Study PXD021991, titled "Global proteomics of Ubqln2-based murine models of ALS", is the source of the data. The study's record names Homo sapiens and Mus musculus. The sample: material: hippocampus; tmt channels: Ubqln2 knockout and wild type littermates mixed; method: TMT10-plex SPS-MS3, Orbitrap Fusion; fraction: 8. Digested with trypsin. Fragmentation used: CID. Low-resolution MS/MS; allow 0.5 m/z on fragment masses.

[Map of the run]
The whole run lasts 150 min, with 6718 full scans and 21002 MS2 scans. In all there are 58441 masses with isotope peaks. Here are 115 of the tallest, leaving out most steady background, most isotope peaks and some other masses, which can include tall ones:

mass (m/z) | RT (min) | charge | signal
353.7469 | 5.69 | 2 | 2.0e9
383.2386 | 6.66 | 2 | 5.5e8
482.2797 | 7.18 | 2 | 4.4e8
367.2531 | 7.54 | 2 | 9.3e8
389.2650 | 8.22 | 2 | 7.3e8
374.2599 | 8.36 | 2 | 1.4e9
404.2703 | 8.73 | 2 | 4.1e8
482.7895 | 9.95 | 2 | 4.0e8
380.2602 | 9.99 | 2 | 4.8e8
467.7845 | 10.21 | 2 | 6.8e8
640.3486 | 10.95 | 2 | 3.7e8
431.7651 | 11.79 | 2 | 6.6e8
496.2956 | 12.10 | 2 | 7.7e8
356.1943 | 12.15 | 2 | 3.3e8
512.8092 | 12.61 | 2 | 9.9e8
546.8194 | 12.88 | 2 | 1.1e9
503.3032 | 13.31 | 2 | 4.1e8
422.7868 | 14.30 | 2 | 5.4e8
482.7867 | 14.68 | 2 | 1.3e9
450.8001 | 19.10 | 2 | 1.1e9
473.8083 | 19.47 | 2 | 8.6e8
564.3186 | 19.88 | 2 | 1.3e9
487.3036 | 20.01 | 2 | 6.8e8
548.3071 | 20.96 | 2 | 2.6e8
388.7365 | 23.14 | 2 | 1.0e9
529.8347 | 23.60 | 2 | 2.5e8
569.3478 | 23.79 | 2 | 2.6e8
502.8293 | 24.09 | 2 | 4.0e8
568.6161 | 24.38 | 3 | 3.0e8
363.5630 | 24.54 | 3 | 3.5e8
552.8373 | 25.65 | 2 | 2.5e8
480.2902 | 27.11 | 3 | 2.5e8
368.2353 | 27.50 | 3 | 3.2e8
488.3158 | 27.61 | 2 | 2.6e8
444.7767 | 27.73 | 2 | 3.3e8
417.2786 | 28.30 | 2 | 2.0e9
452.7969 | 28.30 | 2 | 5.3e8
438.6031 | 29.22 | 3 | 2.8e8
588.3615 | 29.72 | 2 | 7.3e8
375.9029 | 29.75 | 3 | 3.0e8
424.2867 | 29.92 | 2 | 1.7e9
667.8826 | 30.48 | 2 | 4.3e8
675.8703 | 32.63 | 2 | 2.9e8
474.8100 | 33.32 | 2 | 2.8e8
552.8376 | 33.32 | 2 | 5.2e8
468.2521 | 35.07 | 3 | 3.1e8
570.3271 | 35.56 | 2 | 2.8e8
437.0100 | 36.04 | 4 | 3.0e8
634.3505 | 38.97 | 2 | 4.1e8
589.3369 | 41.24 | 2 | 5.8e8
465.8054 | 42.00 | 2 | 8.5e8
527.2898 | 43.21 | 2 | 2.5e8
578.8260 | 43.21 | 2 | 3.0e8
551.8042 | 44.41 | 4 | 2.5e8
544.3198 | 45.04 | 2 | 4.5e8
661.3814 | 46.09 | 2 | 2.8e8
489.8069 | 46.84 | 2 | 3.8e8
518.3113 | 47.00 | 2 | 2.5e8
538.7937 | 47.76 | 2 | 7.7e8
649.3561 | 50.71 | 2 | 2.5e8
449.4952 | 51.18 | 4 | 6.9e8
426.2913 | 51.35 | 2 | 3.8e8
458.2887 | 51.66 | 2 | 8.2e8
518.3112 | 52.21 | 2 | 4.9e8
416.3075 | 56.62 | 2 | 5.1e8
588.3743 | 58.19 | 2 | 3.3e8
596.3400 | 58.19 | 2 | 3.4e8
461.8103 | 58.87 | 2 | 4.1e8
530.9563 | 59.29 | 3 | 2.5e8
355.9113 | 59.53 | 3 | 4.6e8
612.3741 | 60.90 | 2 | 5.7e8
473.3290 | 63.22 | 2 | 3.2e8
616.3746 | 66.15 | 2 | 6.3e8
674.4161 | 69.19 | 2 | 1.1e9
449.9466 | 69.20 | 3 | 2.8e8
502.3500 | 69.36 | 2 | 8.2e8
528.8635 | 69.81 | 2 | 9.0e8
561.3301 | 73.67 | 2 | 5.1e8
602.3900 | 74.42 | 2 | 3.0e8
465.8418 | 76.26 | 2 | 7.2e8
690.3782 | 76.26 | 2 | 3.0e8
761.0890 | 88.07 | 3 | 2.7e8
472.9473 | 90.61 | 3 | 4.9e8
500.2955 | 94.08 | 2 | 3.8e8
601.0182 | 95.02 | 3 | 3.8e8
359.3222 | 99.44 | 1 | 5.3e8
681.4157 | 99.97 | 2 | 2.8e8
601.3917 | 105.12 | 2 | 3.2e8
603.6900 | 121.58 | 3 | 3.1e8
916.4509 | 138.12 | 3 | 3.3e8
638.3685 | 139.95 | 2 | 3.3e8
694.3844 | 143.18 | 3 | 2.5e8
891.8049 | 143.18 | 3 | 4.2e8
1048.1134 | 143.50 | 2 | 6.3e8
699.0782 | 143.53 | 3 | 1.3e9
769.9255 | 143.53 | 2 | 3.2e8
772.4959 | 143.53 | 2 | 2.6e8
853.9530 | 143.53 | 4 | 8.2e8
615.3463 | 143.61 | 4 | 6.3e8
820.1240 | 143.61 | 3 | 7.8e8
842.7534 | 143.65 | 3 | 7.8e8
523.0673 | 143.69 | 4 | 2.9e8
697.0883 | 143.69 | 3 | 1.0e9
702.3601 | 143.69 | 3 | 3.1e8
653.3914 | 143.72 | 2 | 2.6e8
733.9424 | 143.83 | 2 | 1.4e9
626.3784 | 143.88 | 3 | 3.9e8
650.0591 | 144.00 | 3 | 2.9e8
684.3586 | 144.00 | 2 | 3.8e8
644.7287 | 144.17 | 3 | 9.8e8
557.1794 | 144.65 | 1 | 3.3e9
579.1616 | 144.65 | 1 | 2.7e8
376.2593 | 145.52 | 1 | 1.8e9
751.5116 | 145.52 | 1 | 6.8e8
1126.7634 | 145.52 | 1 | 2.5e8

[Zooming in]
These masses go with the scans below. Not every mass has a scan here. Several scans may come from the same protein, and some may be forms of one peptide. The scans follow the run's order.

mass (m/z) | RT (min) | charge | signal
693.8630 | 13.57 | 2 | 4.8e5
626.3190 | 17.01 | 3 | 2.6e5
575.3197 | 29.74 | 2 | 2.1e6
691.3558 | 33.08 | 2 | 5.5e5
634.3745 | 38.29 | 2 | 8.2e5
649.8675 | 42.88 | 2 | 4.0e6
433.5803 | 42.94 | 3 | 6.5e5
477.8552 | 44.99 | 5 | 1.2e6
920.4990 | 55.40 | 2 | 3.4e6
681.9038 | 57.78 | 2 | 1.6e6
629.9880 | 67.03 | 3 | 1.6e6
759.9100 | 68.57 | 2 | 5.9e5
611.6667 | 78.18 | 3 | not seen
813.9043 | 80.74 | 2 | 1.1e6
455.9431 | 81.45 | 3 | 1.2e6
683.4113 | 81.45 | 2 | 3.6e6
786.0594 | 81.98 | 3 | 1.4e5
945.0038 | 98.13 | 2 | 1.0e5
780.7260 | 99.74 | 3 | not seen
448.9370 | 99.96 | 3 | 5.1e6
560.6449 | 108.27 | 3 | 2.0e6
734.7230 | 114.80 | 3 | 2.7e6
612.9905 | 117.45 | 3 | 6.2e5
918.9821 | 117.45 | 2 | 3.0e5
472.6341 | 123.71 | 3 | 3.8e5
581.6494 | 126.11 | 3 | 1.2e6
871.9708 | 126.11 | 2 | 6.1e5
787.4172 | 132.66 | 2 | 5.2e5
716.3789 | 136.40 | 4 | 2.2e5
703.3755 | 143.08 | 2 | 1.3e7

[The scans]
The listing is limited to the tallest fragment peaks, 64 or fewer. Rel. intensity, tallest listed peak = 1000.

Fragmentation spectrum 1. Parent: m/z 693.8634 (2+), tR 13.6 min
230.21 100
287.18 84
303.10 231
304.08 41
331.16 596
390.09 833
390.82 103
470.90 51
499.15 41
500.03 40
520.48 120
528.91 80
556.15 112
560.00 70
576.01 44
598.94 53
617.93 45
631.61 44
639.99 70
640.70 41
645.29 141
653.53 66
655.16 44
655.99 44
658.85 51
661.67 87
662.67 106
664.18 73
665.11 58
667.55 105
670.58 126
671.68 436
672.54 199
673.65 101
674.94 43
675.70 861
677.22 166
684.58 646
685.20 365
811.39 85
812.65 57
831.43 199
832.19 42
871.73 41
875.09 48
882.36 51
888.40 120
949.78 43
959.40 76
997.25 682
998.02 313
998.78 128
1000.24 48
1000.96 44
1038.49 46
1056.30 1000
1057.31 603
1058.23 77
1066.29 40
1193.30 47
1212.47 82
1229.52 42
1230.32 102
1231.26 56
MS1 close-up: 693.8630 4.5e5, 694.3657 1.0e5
Call: (+229.16)-TPAGPGTADSQR - very strong
Protein: Protein TANC1 (Tanc1, Q0VGY8)
Peak identities: 303.10 = y2+ or a1+ | 331.16 = b1+ | 390.09 = y3+ | 499.15 = b3+ | 528.91 = y11++ | 556.15 = b4+ | 576.01 = y5+ | 677.22 = y6+ | 684.58 = parent-H2O++ | 811.39 = b7+ | 831.43 = y8+ | 882.36 = b8+ | 888.40 = y9+ | 959.40 = y10+ | 997.25 = b9+ | 1038.49 = y11-H2O+ | 1056.30 = y11+ | 1057.31 = y11+ M+1 | 1212.47 = b11+

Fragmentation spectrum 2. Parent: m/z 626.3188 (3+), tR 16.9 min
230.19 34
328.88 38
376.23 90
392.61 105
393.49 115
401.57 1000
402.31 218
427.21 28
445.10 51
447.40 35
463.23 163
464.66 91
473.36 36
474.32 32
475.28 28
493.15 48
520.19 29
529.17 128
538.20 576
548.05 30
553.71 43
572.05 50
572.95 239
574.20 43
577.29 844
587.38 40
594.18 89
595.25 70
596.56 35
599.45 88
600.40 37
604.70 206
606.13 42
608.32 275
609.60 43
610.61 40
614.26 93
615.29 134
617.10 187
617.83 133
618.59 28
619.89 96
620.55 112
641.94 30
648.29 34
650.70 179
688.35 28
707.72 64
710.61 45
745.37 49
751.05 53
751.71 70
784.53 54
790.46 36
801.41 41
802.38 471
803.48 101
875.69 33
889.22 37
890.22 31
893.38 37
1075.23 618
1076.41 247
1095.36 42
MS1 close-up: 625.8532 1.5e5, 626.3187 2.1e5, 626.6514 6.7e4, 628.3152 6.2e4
Call: (+229.16)-AGQDSGGSGEPGANSK(+229.16) - very strong
Protein: Sphingomyelin phosphodiesterase 3 (Smpd3, Q9JJY3)
Peak identities: 376.23 = y1+ | 401.57 = y6++ or b7++ | 463.23 = y2+ | 464.66 = b9-H2O++ | 529.17 = b10-H2O++ or y9-H2O++ | 538.20 = y9++ or b10++ | 577.29 = y3+ | 615.29 = b12++ | 620.55 = parent-H2O+++ | 648.29 = y4+ | 650.70 = b13++ | 707.72 = b14++ | 745.37 = b6+ | 802.38 = y6+ | 803.48 = y6+ M+1 | 1075.23 = b10+ | 1076.41 = b10+ M+1

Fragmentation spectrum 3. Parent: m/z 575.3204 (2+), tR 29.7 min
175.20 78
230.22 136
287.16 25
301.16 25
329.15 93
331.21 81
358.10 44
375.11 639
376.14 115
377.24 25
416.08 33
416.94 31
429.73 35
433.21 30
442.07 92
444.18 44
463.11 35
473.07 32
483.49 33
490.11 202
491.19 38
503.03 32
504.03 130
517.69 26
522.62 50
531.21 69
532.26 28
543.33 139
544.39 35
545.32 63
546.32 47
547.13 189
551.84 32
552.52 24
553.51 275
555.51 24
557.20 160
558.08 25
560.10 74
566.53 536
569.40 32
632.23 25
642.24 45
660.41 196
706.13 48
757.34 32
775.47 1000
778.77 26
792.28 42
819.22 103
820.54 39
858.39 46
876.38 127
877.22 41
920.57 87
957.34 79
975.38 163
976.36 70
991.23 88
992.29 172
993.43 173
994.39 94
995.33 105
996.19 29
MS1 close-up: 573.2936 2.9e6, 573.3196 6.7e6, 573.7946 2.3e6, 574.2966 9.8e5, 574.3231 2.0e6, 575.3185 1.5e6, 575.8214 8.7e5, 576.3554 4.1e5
Call: (+229.16)-TLSEDTVR - very strong
Protein: Serine/threonine-protein kinase (Ulk1, Q6PB82)
Peak identities: 175.20 = y1+ | 331.21 = b1+ | 358.10 = y3-NH3+ | 375.11 = y3+ | 376.14 = y3+ M+1 | 416.08 = a2+ | 444.18 = b2+ | 473.07 = y4-NH3+ | 490.11 = y4+ | 491.19 = y4+ M+1 | 531.21 = b3+ | 532.26 = b3+ M+1 | 566.53 = parent-H2O++ | 642.24 = b4-H2O+ | 660.41 = b4+ | 706.13 = y6+ | 757.34 = b5-H2O+ | 775.47 = b5+ | 819.22 = y7+ | 858.39 = b6-H2O+ | 876.38 = b6+ | 877.22 = b6+ M+1 | 957.34 = b7-H2O+ | 975.38 = b7+ | 976.36 = b7+ M+1

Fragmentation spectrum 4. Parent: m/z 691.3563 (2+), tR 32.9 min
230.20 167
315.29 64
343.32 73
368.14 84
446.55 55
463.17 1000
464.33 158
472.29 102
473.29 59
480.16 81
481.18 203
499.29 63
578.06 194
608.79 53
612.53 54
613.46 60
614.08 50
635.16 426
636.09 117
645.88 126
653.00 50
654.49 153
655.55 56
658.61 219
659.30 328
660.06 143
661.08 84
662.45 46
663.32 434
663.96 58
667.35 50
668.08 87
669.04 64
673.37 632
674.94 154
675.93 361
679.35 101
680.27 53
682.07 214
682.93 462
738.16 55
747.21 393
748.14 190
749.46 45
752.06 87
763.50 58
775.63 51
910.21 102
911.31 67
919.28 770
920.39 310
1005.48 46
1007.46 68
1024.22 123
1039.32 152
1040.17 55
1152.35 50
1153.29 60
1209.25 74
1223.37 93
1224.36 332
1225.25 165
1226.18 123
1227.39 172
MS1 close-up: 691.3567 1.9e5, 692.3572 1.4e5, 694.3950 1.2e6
Call: (+229.16)-IEC(+57.02)DGDSK(+229.16) - strong
Protein: TP53-binding protein 1 (Tp53bp1, P70399)
Peak identities: 446.55 = y6-H2O++ | 463.17 = y2+ | 464.33 = y2+ M+1 | 472.29 = b2+ | 614.08 = b3-H2O+ | 635.16 = y4+ | 636.09 = y4+ M+1 | 682.07 = parent-H2O++ | 747.21 = b4+ | 748.14 = b4+ M+1 | 910.21 = y6+ | 911.31 = y6+ M+1 | 919.28 = b6+ | 920.39 = b6+ M+1 | 1039.32 = y7+ | 1040.17 = y7+ M+1

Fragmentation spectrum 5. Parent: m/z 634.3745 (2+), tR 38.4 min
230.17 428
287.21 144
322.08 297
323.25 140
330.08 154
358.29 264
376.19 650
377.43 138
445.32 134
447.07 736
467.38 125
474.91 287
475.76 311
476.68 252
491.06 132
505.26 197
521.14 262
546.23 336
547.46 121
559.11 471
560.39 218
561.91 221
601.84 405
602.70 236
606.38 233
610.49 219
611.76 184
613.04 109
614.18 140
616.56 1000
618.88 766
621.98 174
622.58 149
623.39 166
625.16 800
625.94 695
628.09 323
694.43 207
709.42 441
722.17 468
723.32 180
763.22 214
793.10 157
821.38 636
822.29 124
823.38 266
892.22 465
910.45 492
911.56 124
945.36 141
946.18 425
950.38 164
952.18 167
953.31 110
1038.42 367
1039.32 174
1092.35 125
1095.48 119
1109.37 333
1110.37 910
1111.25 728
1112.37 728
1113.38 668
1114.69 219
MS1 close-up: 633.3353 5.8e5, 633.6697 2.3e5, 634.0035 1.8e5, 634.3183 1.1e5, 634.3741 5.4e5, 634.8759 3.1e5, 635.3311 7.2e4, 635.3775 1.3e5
Call: (+229.16)-GASNYVAK(+229.16) - very strong
Protein: Eukaryotic elongation factor 2 kinase (Eef2k, O08796)
Peak identities: 287.21 = b1+ | 330.08 = a2+ | 376.19 = y1+ | 445.32 = b3+ | 447.07 = y2+ | 491.06 = y7++ | 546.23 = y3+ | 559.11 = b4+ | 625.16 = parent-H2O++ | 709.42 = y4+ | 722.17 = b5+ | 723.32 = b5+ M+1 | 821.38 = b6+ | 822.29 = b6+ M+1 | 823.38 = y5+ | 892.22 = b7+ | 910.45 = y6+ | 911.56 = y6+ M+1

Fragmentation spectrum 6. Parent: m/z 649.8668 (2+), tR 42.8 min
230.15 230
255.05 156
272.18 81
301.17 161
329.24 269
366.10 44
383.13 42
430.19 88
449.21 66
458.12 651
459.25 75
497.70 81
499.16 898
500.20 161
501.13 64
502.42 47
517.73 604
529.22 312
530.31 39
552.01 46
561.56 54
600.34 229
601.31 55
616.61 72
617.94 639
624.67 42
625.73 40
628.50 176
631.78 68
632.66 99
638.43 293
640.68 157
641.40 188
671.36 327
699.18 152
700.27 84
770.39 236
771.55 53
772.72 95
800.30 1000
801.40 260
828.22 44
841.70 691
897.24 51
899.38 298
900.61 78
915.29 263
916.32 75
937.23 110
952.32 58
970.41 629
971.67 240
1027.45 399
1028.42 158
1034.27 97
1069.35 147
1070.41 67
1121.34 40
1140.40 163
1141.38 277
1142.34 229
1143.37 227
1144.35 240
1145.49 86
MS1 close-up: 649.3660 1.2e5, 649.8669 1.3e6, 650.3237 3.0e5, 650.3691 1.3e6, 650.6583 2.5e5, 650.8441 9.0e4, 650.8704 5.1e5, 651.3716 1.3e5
Call: (+229.16)-VEAAAEVQPR - very strong
Protein: Centrosomal protein of 170 kDa (Cep170, Q6A065)
Peak identities: 255.05 = y2-NH3+ | 272.18 = y2+ | 301.17 = a1+ | 329.24 = b1+ | 383.13 = y3-NH3+ | 430.19 = a2+ | 458.12 = b2+ | 459.25 = b2+ M+1 | 499.16 = y4+ | 500.20 = y4+ M+1 | 529.22 = b3+ | 530.31 = b3+ M+1 | 600.34 = b4+ | 601.31 = b4+ M+1 | 628.50 = y5+ | 640.68 = parent-H2O++ | 671.36 = b5+ | 699.18 = y6+ | 700.27 = y6+ M+1 | 770.39 = y7+ | 771.55 = y7+ M+1 | 800.30 = b6+ | 801.40 = b6+ M+1 | 841.70 = y8+ | 899.38 = b7+ | 952.32 = y9-H2O+ | 970.41 = y9+ | 1027.45 = b8+ | 1028.42 = b8+ M+1

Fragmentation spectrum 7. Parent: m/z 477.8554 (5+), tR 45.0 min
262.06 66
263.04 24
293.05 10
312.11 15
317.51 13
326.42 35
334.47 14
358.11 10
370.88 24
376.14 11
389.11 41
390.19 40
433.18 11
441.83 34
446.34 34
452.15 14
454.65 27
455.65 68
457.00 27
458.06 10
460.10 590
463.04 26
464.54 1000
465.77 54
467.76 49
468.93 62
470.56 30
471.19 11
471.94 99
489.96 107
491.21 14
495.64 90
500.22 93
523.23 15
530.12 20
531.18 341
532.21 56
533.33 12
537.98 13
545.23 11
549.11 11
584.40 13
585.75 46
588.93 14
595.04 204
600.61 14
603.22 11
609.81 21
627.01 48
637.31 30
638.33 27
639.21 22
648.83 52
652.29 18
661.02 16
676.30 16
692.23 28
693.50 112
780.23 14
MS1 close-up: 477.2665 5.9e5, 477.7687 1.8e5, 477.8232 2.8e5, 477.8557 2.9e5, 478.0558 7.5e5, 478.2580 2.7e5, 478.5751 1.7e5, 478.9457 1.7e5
Call: (+229.16)-SVDSRPQPAEHPDHLTITR - very strong
Protein: Centrosomal protein of 170 kDa (Cep170, Q6A065)
Peak identities: 389.11 = y3+ | 489.96 = y4+ | 500.22 = b7++ | 531.18 = b3+ | 532.21 = b3+ M+1 | 595.04 = b14+++ | 609.81 = y10++ | 648.83 = b10++ | 693.50 = y12++

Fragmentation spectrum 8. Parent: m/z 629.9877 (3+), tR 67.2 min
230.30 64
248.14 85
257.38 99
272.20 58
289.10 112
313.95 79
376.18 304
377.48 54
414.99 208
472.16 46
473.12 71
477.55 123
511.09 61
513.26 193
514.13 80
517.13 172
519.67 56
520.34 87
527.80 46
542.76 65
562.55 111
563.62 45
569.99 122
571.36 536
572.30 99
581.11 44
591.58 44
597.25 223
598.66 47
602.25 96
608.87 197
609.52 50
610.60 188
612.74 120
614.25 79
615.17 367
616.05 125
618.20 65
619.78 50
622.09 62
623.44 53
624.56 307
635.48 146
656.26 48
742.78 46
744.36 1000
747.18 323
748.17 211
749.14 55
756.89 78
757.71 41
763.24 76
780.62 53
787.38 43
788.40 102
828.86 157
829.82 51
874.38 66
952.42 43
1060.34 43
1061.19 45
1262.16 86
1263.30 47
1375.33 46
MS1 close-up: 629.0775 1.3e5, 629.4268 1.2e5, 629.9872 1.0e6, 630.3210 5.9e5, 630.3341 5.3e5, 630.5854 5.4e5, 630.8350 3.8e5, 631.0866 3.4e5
Call: (+229.16)-IC(+57.02)EDPTDSDLHK(+229.16) - strong
Protein: RAS protein activator like 2 (Rasal2, E9PW37)
Peak identities: 257.38 = y2++ | 376.18 = y1+ | 414.99 = y5++ | 472.16 = y6++ | 473.12 = b6++ | 513.26 = y2+ | 514.13 = y2+ M+1 | 562.55 = y8-H2O++ or y8-NH3++ | 571.36 = y8++ | 614.25 = b3-H2O+ | 619.78 = y9-H2O++ | 747.18 = b4+ | 756.89 = b11++ | 1060.34 = b7+

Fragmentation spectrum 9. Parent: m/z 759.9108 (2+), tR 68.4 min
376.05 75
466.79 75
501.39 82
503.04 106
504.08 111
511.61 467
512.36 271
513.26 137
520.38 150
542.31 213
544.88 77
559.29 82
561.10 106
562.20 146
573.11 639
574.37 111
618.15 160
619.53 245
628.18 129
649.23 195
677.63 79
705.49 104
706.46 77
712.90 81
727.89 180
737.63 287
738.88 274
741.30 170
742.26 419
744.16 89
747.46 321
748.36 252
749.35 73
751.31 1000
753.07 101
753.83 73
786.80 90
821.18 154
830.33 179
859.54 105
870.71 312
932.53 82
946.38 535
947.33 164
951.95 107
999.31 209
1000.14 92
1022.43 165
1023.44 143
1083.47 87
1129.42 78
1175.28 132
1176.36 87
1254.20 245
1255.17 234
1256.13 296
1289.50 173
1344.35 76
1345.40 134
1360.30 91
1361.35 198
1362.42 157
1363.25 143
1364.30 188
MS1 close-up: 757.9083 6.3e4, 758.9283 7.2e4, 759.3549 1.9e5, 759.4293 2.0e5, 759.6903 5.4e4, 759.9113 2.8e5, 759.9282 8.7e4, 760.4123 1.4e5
Call: (+229.16)-NTQPAEEFVVR - very strong
Protein: Target of EGR1 protein 1 (Toe1, Q9D2E2)
Peak identities: 520.38 = y4+ | 573.11 = b3+ | 649.23 = y5+ | 741.30 = b5+ | 946.38 = y8+ | 947.33 = y8+ M+1 | 999.31 = b7+ | 1000.14 = b7+ M+1 | 1129.42 = b8-NH3+ | 1344.35 = b10+

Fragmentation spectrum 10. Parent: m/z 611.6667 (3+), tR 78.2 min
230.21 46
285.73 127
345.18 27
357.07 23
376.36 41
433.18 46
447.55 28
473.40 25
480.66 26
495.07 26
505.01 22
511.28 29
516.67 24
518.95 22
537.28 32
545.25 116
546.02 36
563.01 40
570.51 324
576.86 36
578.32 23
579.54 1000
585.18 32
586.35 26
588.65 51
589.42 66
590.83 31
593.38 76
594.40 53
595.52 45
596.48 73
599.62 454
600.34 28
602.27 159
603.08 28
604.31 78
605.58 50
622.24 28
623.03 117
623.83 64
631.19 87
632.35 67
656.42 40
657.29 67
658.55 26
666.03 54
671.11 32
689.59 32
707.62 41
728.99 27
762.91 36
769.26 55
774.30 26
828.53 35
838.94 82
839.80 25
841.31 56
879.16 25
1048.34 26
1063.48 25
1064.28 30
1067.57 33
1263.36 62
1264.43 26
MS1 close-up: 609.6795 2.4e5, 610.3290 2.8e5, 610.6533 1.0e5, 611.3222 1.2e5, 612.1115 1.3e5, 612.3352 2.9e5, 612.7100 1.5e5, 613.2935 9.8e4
Call: (+229.16)-LC(+57.02)PSSVDTSSPPK(+229.16) - strong
Protein: Kinase non-catalytic C-lobe domain-containing protein 1 (Kndc1, Q0KK55)
Peak identities: 285.73 = y3++ | 480.66 = y7++ | 545.25 = b8++ | 570.51 = y3+ | 579.54 = b9-H2O++ | 600.34 = b3+ | 623.03 = b10-H2O++ | 657.29 = y4+ | 774.30 = b5+

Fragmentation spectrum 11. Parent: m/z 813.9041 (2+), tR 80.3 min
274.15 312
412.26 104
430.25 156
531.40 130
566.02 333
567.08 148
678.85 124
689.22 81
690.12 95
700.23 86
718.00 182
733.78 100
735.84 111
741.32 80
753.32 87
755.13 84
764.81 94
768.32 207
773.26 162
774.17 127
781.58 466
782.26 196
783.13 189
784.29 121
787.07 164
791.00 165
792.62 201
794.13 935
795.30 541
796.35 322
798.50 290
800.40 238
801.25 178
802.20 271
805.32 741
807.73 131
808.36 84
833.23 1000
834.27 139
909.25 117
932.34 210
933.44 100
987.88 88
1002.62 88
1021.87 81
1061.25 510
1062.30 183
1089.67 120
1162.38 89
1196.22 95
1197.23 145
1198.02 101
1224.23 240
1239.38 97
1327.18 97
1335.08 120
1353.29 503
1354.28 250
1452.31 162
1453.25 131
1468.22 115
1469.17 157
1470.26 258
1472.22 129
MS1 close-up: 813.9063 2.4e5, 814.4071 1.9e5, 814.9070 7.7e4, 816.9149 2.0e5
Call: (+229.16)-SLC(+57.02)QDVEYEVR - very strong
Protein: Serine/threonine-protein phosphatase 4 regulatory subunit 4 (Ppp4r4, Q8C0Y0)
Peak identities: 274.15 = y2+ | 430.25 = b2+ | 566.02 = y4+ | 567.08 = y4+ M+1 | 690.12 = a4+ | 700.23 = b4-H2O+ | 718.00 = b4+ | 794.13 = y6+ | 795.30 = y6+ M+1 | 833.23 = b5+ | 834.27 = b5+ M+1 | 909.25 = y7+ | 932.34 = b6+ | 933.44 = b6+ M+1 | 1061.25 = b7+ | 1062.30 = b7+ M+1 | 1197.23 = y9+ | 1224.23 = b8+ | 1353.29 = b9+ | 1354.28 = b9+ M+1 | 1452.31 = b10+ | 1453.25 = b10+ M+1

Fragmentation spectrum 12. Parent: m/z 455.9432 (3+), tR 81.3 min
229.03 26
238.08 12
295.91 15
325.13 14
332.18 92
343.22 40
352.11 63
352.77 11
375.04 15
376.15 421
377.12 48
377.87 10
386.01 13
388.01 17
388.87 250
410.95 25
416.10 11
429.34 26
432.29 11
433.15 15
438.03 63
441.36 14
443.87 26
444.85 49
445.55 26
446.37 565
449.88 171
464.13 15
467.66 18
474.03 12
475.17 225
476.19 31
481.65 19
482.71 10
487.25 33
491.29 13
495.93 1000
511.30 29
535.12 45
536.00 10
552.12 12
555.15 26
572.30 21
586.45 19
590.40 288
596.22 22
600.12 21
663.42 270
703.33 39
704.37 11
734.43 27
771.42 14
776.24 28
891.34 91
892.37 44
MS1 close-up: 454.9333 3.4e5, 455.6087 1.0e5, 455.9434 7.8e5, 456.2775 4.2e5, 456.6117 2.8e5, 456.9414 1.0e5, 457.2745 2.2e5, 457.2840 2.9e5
Call: (+229.16)-YAAQLDVK(+229.16) - very strong
Protein: Signal-induced proliferation-associated 1-like protein 3 (Sipa1l3, G3X9J0)
Peak identities: 332.18 = b4++ | 352.11 = y4++ | 376.15 = y1+ | 377.12 = y1+ M+1 | 388.87 = b5++ | 446.37 = b6++ | 449.88 = parent-H2O+++ | 475.17 = y2+ | 476.19 = y2+ M+1 | 495.93 = b7++ | 535.12 = b3+ | 536.00 = b3+ M+1 | 572.30 = y3-H2O+ | 590.40 = y3+ | 663.42 = b4+ | 703.33 = y4+ | 704.37 = y4+ M+1 | 776.24 = b5+ | 891.34 = b6+ | 892.37 = b6+ M+1

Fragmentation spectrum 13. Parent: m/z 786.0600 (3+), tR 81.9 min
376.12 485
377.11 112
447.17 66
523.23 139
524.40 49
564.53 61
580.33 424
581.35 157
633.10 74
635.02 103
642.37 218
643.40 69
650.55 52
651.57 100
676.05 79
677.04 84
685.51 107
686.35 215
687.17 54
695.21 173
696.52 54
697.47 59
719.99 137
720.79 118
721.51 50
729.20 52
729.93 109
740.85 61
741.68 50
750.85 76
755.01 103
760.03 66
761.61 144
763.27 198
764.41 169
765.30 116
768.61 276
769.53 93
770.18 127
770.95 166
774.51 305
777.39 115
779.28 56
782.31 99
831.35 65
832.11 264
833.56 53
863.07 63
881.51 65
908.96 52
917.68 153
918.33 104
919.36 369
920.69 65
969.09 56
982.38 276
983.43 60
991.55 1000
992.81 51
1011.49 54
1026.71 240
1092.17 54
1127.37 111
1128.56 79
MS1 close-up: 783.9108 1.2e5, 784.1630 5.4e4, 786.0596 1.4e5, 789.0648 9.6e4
Call: (+229.16)-M(+15.99)SSSTSSLTSSSSVSDGFK(+229.16) - very strong
Protein: Protein TANC1 (Tanc1, Q0VGY8)
Peak identities: 376.12 = y1+ | 523.23 = y2+ | 524.40 = y2+ M+1 | 580.33 = y3+ | 581.35 = y3+ M+1 | 642.37 = b11-H2O++ | 651.57 = b11++ | 695.21 = y4+ | 782.31 = y5+ | 831.35 = b15++ | 881.51 = y6+ | 917.68 = b17++ | 1127.37 = b9+ | 1128.56 = b9+ M+1

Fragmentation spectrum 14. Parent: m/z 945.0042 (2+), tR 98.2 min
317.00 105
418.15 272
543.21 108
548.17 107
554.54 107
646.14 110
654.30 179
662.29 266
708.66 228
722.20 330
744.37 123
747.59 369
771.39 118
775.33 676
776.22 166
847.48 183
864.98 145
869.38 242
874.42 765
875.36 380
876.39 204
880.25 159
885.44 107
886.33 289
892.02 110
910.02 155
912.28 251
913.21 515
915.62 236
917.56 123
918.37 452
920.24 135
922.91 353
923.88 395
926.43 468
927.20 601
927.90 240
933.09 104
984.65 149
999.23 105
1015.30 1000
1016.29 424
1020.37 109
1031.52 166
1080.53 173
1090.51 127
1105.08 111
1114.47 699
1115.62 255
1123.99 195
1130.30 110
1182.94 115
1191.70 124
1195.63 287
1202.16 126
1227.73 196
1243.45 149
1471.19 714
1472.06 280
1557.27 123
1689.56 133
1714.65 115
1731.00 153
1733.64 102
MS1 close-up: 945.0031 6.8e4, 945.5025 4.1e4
Call: (+229.16)-STPFIVPSSPTEQGGR - very strong
Protein: TP53-binding protein 1 (Tp53bp1, P70399)
Peak identities: 317.00 = b1+ | 418.15 = b2+ | 662.29 = b4+ | 744.37 = y7+ | 775.33 = b5+ | 776.22 = b5+ M+1 | 874.42 = b6+ | 875.36 = b6+ M+1 | 918.37 = y9+ | 1015.30 = y10+ | 1016.29 = y10+ M+1 | 1114.47 = y11+ | 1115.62 = y11+ M+1 | 1714.65 = b15+

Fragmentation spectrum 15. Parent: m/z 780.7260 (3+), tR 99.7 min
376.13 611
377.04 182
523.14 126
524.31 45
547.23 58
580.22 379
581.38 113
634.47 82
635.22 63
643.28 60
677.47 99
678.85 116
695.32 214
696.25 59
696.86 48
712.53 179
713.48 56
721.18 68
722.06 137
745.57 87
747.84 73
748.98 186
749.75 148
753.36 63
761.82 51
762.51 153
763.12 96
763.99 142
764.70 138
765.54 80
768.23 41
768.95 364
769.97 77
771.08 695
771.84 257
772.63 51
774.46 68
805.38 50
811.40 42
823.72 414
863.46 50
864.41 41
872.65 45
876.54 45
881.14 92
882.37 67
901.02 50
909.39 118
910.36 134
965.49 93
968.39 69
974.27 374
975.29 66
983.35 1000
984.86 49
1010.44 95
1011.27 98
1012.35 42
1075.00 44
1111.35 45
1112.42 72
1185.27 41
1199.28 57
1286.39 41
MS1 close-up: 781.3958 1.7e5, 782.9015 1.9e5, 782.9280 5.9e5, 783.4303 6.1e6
Against scan 13, this peptide measures about 16.00 Da lighter. The peaks in common include scan 13's y1+, y2+, y3+ and y4+. Shifted by that mass, divided by the ion's charge: scan 13's b9+ to 1111.35, b11++ to 643.28, b15++ to 823.72, b17++ to 909.39.
Call: (+229.16)-MSSSTSSLTSSSSVSDGFK(+229.16) - very strong
Protein: Protein TANC1 (Tanc1, Q0VGY8)
Peak identities: 376.13 = y1+ | 377.04 = y1+ M+1 | 523.14 = y2+ | 524.31 = y2+ M+1 | 547.23 = b9-H2O++ | 580.22 = y3+ | 581.38 = y3+ M+1 | 634.47 = b11-H2O++ | 643.28 = b11++ | 695.32 = y4+ | 696.25 = y4+ M+1 | 771.08 = b14-H2O++ | 823.72 = b15++ | 863.46 = y6-H2O+ | 881.14 = b16++ or y6+ | 909.39 = b17++ | 968.39 = y7+ | 974.27 = b18-H2O++ | 983.35 = b18++ | 1010.44 = b8+ | 1111.35 = b9+

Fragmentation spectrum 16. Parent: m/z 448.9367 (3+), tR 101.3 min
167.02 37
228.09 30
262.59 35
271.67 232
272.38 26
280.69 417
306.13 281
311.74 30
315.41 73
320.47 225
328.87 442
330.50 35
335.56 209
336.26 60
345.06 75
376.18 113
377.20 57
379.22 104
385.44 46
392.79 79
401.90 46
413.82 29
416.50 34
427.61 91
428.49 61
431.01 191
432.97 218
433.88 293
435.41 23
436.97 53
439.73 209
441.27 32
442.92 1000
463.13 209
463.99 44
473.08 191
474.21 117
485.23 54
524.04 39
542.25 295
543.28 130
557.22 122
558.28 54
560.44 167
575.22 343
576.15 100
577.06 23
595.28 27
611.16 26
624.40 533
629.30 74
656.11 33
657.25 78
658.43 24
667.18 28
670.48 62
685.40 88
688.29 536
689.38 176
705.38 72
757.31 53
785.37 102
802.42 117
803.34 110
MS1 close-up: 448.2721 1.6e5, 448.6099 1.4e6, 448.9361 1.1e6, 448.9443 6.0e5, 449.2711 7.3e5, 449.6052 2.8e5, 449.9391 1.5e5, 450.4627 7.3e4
Call: (+229.16)-DQAIQSPK(+229.16) - weak
Protein: Isoform 3 of Titin (Ttn, A2ASS6-3), if the peptide is right
Peak identities: 280.69 = y3++ | 328.87 = b4++ | 345.06 = b1+ | 376.18 = y1+ | 427.61 = b6-H2O++ or y6-H2O++ | 442.92 = parent-H2O+++ | 473.08 = b2+ or y2+ | 485.23 = b7++ | 542.25 = y3-H2O+ | 543.28 = y3-H2O+ M+1 | 560.44 = y3+ | 657.25 = b4+ | 658.43 = b4+ M+1 | 688.29 = y4+ | 689.38 = y4+ M+1 | 785.37 = b5+

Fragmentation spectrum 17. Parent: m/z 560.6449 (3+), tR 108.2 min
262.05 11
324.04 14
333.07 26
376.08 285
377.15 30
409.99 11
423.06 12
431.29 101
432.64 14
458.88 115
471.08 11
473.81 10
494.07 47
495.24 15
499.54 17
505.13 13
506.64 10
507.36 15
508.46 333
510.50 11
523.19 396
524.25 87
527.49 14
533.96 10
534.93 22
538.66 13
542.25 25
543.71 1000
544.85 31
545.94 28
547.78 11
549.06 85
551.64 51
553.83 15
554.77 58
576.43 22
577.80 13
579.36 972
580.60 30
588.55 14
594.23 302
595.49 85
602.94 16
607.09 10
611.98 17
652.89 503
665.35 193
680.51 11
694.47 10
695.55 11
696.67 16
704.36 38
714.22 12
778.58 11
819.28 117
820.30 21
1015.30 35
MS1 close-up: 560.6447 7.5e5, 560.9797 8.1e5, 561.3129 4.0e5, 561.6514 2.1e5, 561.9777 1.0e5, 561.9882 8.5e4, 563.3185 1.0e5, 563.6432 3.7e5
Call: (+229.16)-SC(+57.02)VQDPVAAFK(+229.16) - very strong
Protein: Protein TANC1 (Tanc1, Q0VGY8)
Peak identities: 333.07 = y4++ | 376.08 = y1+ | 377.15 = y1+ M+1 | 431.29 = y6++ | 458.88 = b6++ | 508.46 = b7++ | 523.19 = y2+ | 524.25 = y2+ M+1 | 543.71 = b8++ | 554.77 = parent-H2O+++ | 579.36 = b9++ | 594.23 = y3+ | 652.89 = b10++ | 665.35 = y4+ | 704.36 = b4+ | 819.28 = b5+ | 820.30 = b5+ M+1 | 1015.30 = b7+

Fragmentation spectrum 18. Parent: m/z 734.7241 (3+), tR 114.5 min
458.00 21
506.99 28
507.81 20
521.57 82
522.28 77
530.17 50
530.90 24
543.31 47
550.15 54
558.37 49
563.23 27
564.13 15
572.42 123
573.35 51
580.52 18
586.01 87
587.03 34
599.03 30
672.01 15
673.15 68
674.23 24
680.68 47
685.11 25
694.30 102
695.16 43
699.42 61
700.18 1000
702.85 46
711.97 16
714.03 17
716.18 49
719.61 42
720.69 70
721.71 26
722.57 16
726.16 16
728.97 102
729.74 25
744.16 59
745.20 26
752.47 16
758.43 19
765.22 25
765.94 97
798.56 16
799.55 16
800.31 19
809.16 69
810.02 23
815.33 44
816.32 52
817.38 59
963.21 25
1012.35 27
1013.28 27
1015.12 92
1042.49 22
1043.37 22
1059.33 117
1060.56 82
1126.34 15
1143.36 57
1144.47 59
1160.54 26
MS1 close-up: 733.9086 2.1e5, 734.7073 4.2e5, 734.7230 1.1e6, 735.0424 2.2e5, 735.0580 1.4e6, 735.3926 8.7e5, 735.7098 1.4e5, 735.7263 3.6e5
Call: (+229.16)-RPVSFPETPFAASPAGADR - strong
Protein: Signal-induced proliferation-associated 1-like protein 3 (Sipa1l3, G3X9J0)
Peak identities: 530.17 = y11++ | 572.42 = b8++ | 586.01 = y6+ | 587.03 = y6+ M+1 | 673.15 = y7+ | 674.23 = y7+ M+1 | 694.30 = b10++ | 744.16 = y8+ | 745.20 = y8+ M+1 | 765.22 = b12++ | 815.33 = y9+ | 816.32 = b5+ | 1042.49 = b7+ | 1059.33 = y11+ | 1160.54 = y12+

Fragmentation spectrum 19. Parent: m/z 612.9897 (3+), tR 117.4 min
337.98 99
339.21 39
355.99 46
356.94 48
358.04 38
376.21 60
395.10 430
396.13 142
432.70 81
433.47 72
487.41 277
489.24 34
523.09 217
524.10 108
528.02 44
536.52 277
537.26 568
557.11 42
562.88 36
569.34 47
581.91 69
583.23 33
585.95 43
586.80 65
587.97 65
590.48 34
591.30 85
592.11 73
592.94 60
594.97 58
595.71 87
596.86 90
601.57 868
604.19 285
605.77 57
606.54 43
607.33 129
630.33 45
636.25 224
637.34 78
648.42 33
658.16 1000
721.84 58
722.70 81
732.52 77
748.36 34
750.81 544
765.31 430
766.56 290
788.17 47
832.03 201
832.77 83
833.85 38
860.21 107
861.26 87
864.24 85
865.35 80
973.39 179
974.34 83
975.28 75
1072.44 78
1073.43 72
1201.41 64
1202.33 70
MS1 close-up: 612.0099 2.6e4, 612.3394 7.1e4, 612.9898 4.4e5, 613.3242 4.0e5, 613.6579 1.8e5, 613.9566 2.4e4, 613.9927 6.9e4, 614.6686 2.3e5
Call: (+229.16)-IASEDDLVEIQGYR - very strong
Protein: Mitofusin-1 (Mfn1, Q811U4)
Peak identities: 337.98 = y2+ | 395.10 = y3+ | 432.70 = y7++ | 487.41 = b7++ | 489.24 = y8++ | 523.09 = y4+ | 537.26 = b8++ | 595.71 = y10-NH3++ or y10-H2O++ | 601.57 = b9++ | 604.19 = y10++ | 630.33 = b4+ | 636.25 = y5+ | 637.34 = y5+ M+1 | 658.16 = b10++ | 721.84 = b11++ | 750.81 = b12++ | 765.31 = y6+ | 832.03 = b13++ | 860.21 = b6+ | 864.24 = y7+ | 973.39 = b7+ | 974.34 = b7+ M+1 | 1072.44 = b8+ | 1201.41 = b9+

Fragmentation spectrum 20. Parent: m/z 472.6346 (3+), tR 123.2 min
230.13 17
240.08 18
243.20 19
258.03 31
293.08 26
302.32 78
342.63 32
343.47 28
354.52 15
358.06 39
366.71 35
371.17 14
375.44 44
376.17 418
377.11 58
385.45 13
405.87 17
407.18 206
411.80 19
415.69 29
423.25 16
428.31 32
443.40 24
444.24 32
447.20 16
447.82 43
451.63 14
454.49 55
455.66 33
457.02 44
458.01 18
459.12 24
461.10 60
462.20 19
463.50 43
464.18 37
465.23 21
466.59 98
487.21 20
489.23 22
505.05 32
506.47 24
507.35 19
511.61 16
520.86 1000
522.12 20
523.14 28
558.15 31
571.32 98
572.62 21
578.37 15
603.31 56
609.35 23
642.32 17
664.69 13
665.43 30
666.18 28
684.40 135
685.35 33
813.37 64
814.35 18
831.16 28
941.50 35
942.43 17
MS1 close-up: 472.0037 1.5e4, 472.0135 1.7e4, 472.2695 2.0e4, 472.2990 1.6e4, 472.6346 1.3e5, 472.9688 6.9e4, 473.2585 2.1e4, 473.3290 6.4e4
Call: (+229.16)-DLLLEQVK(+229.16) - weak / (+229.16)-EVLLEVQK(+229.16) - weak
Another sequence also explains some of the peaks.
Protein: Protein phosphatase 1 regulatory subunit 12B (Ppp1r12b, Q8BG95), if the peptide is right
Peak identities for the leading candidate: 342.63 = b4++ | 366.71 = y4++ | 376.17 = y1+ | 377.11 = y1+ M+1 | 407.18 = b5++ | 466.59 = parent-H2O+++ | 520.86 = b7++ | 571.32 = b3+ | 603.31 = y3+ | 684.40 = b4+ | 685.35 = b4+ M+1 | 813.37 = b5+ | 814.35 = b5+ M+1 | 941.50 = b6+ | 942.43 = b6+ M+1

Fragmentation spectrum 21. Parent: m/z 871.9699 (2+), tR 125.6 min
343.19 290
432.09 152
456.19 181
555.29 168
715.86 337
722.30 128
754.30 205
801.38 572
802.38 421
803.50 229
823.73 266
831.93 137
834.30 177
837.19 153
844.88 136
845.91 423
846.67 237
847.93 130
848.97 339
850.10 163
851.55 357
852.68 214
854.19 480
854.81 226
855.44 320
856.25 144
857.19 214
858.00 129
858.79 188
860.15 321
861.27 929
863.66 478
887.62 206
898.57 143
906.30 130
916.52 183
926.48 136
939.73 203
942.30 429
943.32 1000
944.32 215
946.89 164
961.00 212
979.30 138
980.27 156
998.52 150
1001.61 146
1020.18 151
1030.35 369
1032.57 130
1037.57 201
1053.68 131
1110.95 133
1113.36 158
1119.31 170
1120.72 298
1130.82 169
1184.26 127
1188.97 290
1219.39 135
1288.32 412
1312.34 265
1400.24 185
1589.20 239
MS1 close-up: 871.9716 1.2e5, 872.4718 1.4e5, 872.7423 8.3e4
Call: (+229.16)-LIVMDNLGPEQER - strong
Protein: Signal-induced proliferation-associated 1-like protein 3 (Sipa1l3, G3X9J0)
Peak identities: 343.19 = b1+ | 432.09 = y3+ | 456.19 = b2+ | 555.29 = b3+ | 801.38 = b5+ | 898.57 = b6-NH3+ | 942.30 = y8+

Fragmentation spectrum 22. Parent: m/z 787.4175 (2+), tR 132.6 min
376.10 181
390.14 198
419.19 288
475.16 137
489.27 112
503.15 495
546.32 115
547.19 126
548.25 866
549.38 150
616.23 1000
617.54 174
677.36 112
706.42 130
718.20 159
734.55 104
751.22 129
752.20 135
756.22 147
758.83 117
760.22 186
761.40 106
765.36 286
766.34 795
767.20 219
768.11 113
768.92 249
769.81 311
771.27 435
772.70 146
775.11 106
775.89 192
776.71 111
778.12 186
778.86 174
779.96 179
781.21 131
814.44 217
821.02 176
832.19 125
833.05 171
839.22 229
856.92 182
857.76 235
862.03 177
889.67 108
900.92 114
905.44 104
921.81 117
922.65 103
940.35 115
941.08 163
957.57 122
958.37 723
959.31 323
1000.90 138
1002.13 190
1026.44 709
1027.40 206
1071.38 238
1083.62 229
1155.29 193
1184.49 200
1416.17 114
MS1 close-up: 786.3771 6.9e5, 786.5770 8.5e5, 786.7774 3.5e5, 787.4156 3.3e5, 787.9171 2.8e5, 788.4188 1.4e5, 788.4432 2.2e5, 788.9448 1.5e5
Call: (+229.16)-C(+57.02)LLPTPDEFPR - very strong
Protein: pre-mRNA 3' end processing protein WDR33 (Wdr33, Q8K4P0)
Peak identities: 390.14 = b1+ | 419.19 = y3+ | 475.16 = a2+ | 503.15 = b2+ | 548.25 = y4+ | 549.38 = y4+ M+1 | 616.23 = b3+ | 760.22 = y6+ | 761.40 = y6+ M+1 | 814.44 = b5+ | 940.35 = y8-H2O+ | 958.37 = y8+ | 959.31 = y8+ M+1 | 1026.44 = b7+ | 1027.40 = b7+ M+1 | 1071.38 = y9+ | 1184.49 = y10+

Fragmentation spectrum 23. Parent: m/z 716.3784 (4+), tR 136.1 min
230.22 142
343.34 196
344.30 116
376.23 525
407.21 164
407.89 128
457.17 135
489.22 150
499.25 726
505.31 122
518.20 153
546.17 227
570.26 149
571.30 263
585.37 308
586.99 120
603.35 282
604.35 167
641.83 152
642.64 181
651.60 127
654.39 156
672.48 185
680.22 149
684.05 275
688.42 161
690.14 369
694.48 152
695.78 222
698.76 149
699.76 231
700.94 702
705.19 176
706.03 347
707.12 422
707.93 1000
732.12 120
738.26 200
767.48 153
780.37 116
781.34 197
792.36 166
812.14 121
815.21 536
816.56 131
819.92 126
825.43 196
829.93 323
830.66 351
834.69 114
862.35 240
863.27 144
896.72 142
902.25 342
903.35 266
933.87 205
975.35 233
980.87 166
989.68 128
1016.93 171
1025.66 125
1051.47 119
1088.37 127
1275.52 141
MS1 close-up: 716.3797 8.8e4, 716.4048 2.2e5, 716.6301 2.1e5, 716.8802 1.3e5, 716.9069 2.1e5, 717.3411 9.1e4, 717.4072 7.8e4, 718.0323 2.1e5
Call: (+229.16)-NSSPSISPNTSFASDGSPSPLGGIK(+229.16) - very strong
Protein: 5'-3' exoribonuclease 2 (Xrn2, Q9DBR1)
Peak identities: 376.23 = y1+ | 407.21 = y6++ | 489.22 = y2+ | 499.25 = y8++ | 518.20 = b3+ | 546.17 = y3+ | 571.30 = y10++ | 603.35 = y4+ | 672.48 = y12++ | 707.93 = y13++ | 781.34 = y14++ | 815.21 = b6+ | 902.25 = b7+ | 980.87 = y18++ | 1025.66 = b19++

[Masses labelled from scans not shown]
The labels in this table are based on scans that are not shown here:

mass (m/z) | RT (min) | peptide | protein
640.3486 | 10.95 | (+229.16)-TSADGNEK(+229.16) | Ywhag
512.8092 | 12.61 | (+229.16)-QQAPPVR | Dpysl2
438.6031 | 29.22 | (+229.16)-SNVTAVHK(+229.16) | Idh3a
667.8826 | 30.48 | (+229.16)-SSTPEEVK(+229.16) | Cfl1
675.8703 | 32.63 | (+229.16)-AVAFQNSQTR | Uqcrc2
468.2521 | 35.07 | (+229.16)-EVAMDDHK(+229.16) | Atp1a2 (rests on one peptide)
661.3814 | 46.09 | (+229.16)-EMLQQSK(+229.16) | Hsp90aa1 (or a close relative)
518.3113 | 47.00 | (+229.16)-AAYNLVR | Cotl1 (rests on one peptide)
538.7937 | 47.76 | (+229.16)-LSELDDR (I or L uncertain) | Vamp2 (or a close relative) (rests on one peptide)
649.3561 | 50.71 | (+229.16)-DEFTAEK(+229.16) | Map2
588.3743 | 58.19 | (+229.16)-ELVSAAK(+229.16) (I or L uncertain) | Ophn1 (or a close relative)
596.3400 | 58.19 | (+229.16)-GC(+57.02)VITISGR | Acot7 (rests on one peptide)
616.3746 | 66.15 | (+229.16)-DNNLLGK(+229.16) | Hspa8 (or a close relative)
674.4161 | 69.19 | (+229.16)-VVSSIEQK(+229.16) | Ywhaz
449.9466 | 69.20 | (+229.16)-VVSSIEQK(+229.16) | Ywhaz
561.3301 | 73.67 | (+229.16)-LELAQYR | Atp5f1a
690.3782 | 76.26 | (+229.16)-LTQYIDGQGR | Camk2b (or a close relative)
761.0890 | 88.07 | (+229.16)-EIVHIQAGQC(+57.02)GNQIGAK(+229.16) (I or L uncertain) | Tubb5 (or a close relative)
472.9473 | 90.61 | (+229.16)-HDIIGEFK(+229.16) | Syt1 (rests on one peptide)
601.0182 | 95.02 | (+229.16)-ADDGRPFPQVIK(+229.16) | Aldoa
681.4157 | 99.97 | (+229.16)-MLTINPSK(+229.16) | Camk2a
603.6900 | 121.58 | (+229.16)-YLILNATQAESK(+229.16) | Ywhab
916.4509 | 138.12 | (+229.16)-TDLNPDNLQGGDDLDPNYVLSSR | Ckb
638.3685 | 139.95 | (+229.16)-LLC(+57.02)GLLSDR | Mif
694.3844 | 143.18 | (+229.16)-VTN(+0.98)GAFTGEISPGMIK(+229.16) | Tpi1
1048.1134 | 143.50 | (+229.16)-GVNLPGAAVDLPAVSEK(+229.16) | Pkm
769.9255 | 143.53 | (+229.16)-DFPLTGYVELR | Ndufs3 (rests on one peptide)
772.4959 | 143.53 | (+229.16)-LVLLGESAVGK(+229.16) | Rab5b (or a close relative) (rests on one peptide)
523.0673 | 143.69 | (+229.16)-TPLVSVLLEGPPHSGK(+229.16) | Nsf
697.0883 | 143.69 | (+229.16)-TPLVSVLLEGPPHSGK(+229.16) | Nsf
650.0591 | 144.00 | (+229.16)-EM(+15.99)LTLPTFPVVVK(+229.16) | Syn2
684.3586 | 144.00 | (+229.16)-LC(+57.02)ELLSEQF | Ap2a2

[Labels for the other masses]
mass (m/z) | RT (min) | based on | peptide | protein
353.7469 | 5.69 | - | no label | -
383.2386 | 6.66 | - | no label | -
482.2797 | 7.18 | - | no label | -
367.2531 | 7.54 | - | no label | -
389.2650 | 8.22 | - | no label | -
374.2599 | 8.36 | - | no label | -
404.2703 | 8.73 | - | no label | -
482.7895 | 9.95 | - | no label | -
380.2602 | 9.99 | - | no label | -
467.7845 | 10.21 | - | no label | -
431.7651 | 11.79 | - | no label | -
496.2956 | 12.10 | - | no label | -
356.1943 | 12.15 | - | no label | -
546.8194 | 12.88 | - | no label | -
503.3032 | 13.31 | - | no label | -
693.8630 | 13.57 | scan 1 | (+229.16)-TPAGPGTADSQR | Tanc1
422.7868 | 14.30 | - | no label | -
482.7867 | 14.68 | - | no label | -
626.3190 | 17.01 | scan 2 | (+229.16)-AGQDSGGSGEPGANSK(+229.16) | Smpd3
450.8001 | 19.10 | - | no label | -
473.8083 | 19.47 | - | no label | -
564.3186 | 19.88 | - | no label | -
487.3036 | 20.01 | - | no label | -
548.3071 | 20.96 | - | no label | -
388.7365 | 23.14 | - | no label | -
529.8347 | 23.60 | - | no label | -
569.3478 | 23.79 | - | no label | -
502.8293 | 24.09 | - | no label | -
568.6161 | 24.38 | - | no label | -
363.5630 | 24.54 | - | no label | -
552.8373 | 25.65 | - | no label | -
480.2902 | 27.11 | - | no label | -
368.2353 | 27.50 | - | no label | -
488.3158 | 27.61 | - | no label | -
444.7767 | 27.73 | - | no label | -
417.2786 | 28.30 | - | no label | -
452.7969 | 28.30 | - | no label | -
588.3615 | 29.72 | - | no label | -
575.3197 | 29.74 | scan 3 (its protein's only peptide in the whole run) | (+229.16)-TLSEDTVR | Ulk1 (rests on one peptide)
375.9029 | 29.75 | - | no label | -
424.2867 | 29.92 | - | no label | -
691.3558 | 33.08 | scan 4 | (+229.16)-IEC(+57.02)DGDSK(+229.16) | Tp53bp1
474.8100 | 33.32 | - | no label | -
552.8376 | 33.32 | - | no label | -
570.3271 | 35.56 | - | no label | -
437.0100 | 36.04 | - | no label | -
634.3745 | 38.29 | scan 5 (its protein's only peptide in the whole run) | (+229.16)-GASNYVAK(+229.16) | Eef2k (rests on one peptide)
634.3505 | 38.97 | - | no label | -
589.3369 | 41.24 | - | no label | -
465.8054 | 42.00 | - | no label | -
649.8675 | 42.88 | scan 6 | (+229.16)-VEAAAEVQPR | Cep170
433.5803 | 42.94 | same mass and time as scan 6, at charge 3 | (+229.16)-VEAAAEVQPR | Cep170
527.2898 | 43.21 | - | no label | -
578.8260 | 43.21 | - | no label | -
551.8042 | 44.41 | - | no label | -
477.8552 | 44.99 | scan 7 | (+229.16)-SVDSRPQPAEHPDHLTITR | Cep170
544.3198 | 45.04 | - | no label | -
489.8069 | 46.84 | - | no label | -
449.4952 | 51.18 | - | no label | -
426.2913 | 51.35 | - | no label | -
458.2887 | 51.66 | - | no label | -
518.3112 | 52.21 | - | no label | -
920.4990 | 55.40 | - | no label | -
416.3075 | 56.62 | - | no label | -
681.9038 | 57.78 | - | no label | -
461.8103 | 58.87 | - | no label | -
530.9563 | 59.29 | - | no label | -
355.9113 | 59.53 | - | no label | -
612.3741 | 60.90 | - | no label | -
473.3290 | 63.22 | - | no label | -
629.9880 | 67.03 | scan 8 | (+229.16)-IC(+57.02)EDPTDSDLHK(+229.16) | Rasal2
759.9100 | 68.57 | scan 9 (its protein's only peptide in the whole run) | (+229.16)-NTQPAEEFVVR | Toe1 (rests on one peptide)
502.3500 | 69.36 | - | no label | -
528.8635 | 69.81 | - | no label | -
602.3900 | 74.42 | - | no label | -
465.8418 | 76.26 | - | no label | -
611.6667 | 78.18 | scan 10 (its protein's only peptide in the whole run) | (+229.16)-LC(+57.02)PSSVDTSSPPK(+229.16) | Kndc1 (rests on one peptide)
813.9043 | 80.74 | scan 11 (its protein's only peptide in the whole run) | (+229.16)-SLC(+57.02)QDVEYEVR | Ppp4r4 (rests on one peptide)
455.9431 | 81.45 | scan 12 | (+229.16)-YAAQLDVK(+229.16) | Sipa1l3
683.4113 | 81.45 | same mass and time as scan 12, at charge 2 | (+229.16)-YAAQLDVK(+229.16) | Sipa1l3
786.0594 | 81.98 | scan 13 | (+229.16)-M(+15.99)SSSTSSLTSSSSVSDGFK(+229.16) | Tanc1
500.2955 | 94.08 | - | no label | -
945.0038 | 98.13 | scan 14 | (+229.16)-STPFIVPSSPTEQGGR | Tp53bp1
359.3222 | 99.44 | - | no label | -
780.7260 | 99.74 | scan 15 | (+229.16)-MSSSTSSLTSSSSVSDGFK(+229.16) | Tanc1
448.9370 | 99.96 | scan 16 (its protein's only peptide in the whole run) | (+229.16)-DQAIQSPK(+229.16) (only a guess) | Ttn, if the peptide is right (rests on one peptide)
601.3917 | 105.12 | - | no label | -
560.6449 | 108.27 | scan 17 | (+229.16)-SC(+57.02)VQDPVAAFK(+229.16) | Tanc1
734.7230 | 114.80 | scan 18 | (+229.16)-RPVSFPETPFAASPAGADR | Sipa1l3
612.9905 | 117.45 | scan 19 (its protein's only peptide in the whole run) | (+229.16)-IASEDDLVEIQGYR | Mfn1 (rests on one peptide)
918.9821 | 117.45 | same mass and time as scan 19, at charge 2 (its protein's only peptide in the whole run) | (+229.16)-IASEDDLVEIQGYR | Mfn1 (rests on one peptide)
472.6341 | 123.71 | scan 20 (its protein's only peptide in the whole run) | (+229.16)-DLLLEQVK(+229.16) (uncertain) | Ppp1r12b, if the peptide is right (rests on one peptide)
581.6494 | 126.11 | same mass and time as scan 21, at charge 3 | (+229.16)-LIVMDNLGPEQER | Sipa1l3
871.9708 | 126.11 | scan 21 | (+229.16)-LIVMDNLGPEQER | Sipa1l3
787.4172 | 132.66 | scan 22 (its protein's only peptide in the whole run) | (+229.16)-C(+57.02)LLPTPDEFPR | Wdr33 (rests on one peptide)
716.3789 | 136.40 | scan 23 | (+229.16)-NSSPSISPNTSFASDGSPSPLGGIK(+229.16) | Xrn2
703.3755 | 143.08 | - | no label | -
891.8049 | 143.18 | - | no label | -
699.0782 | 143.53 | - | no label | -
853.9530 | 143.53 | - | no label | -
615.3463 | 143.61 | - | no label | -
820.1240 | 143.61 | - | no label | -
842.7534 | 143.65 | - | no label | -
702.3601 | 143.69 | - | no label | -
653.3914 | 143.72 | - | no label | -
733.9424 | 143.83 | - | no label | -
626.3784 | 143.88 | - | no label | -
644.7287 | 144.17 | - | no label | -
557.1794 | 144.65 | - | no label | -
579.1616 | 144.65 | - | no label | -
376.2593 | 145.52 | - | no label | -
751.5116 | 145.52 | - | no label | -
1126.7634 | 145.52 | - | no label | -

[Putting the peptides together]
- Scans 1, 13, 15 and 17: 3 peptides of Protein TANC1 (Tanc1, Q0VGY8). These scans cover residues 475-486, 553-563 and 1672-1690 of its 1856 residues.
- Scans 4 and 14: 2 peptides of TP53-binding protein 1 (Tp53bp1, P70399). These scans cover residues 374-389 and 802-809 of its 1969 residues.
- Scans 6 and 7: 2 peptides of Centrosomal protein of 170 kDa (Cep170, Q6A065). These scans cover residues 143-152 and 1384-1402 of its 1588 residues.
- Scans 12, 18 and 21: 3 peptides of Signal-induced proliferation-associated 1-like protein 3 (Sipa1l3, G3X9J0). These scans cover residues 663-670, 1126-1144 and 1511-1523 of its 1776 residues.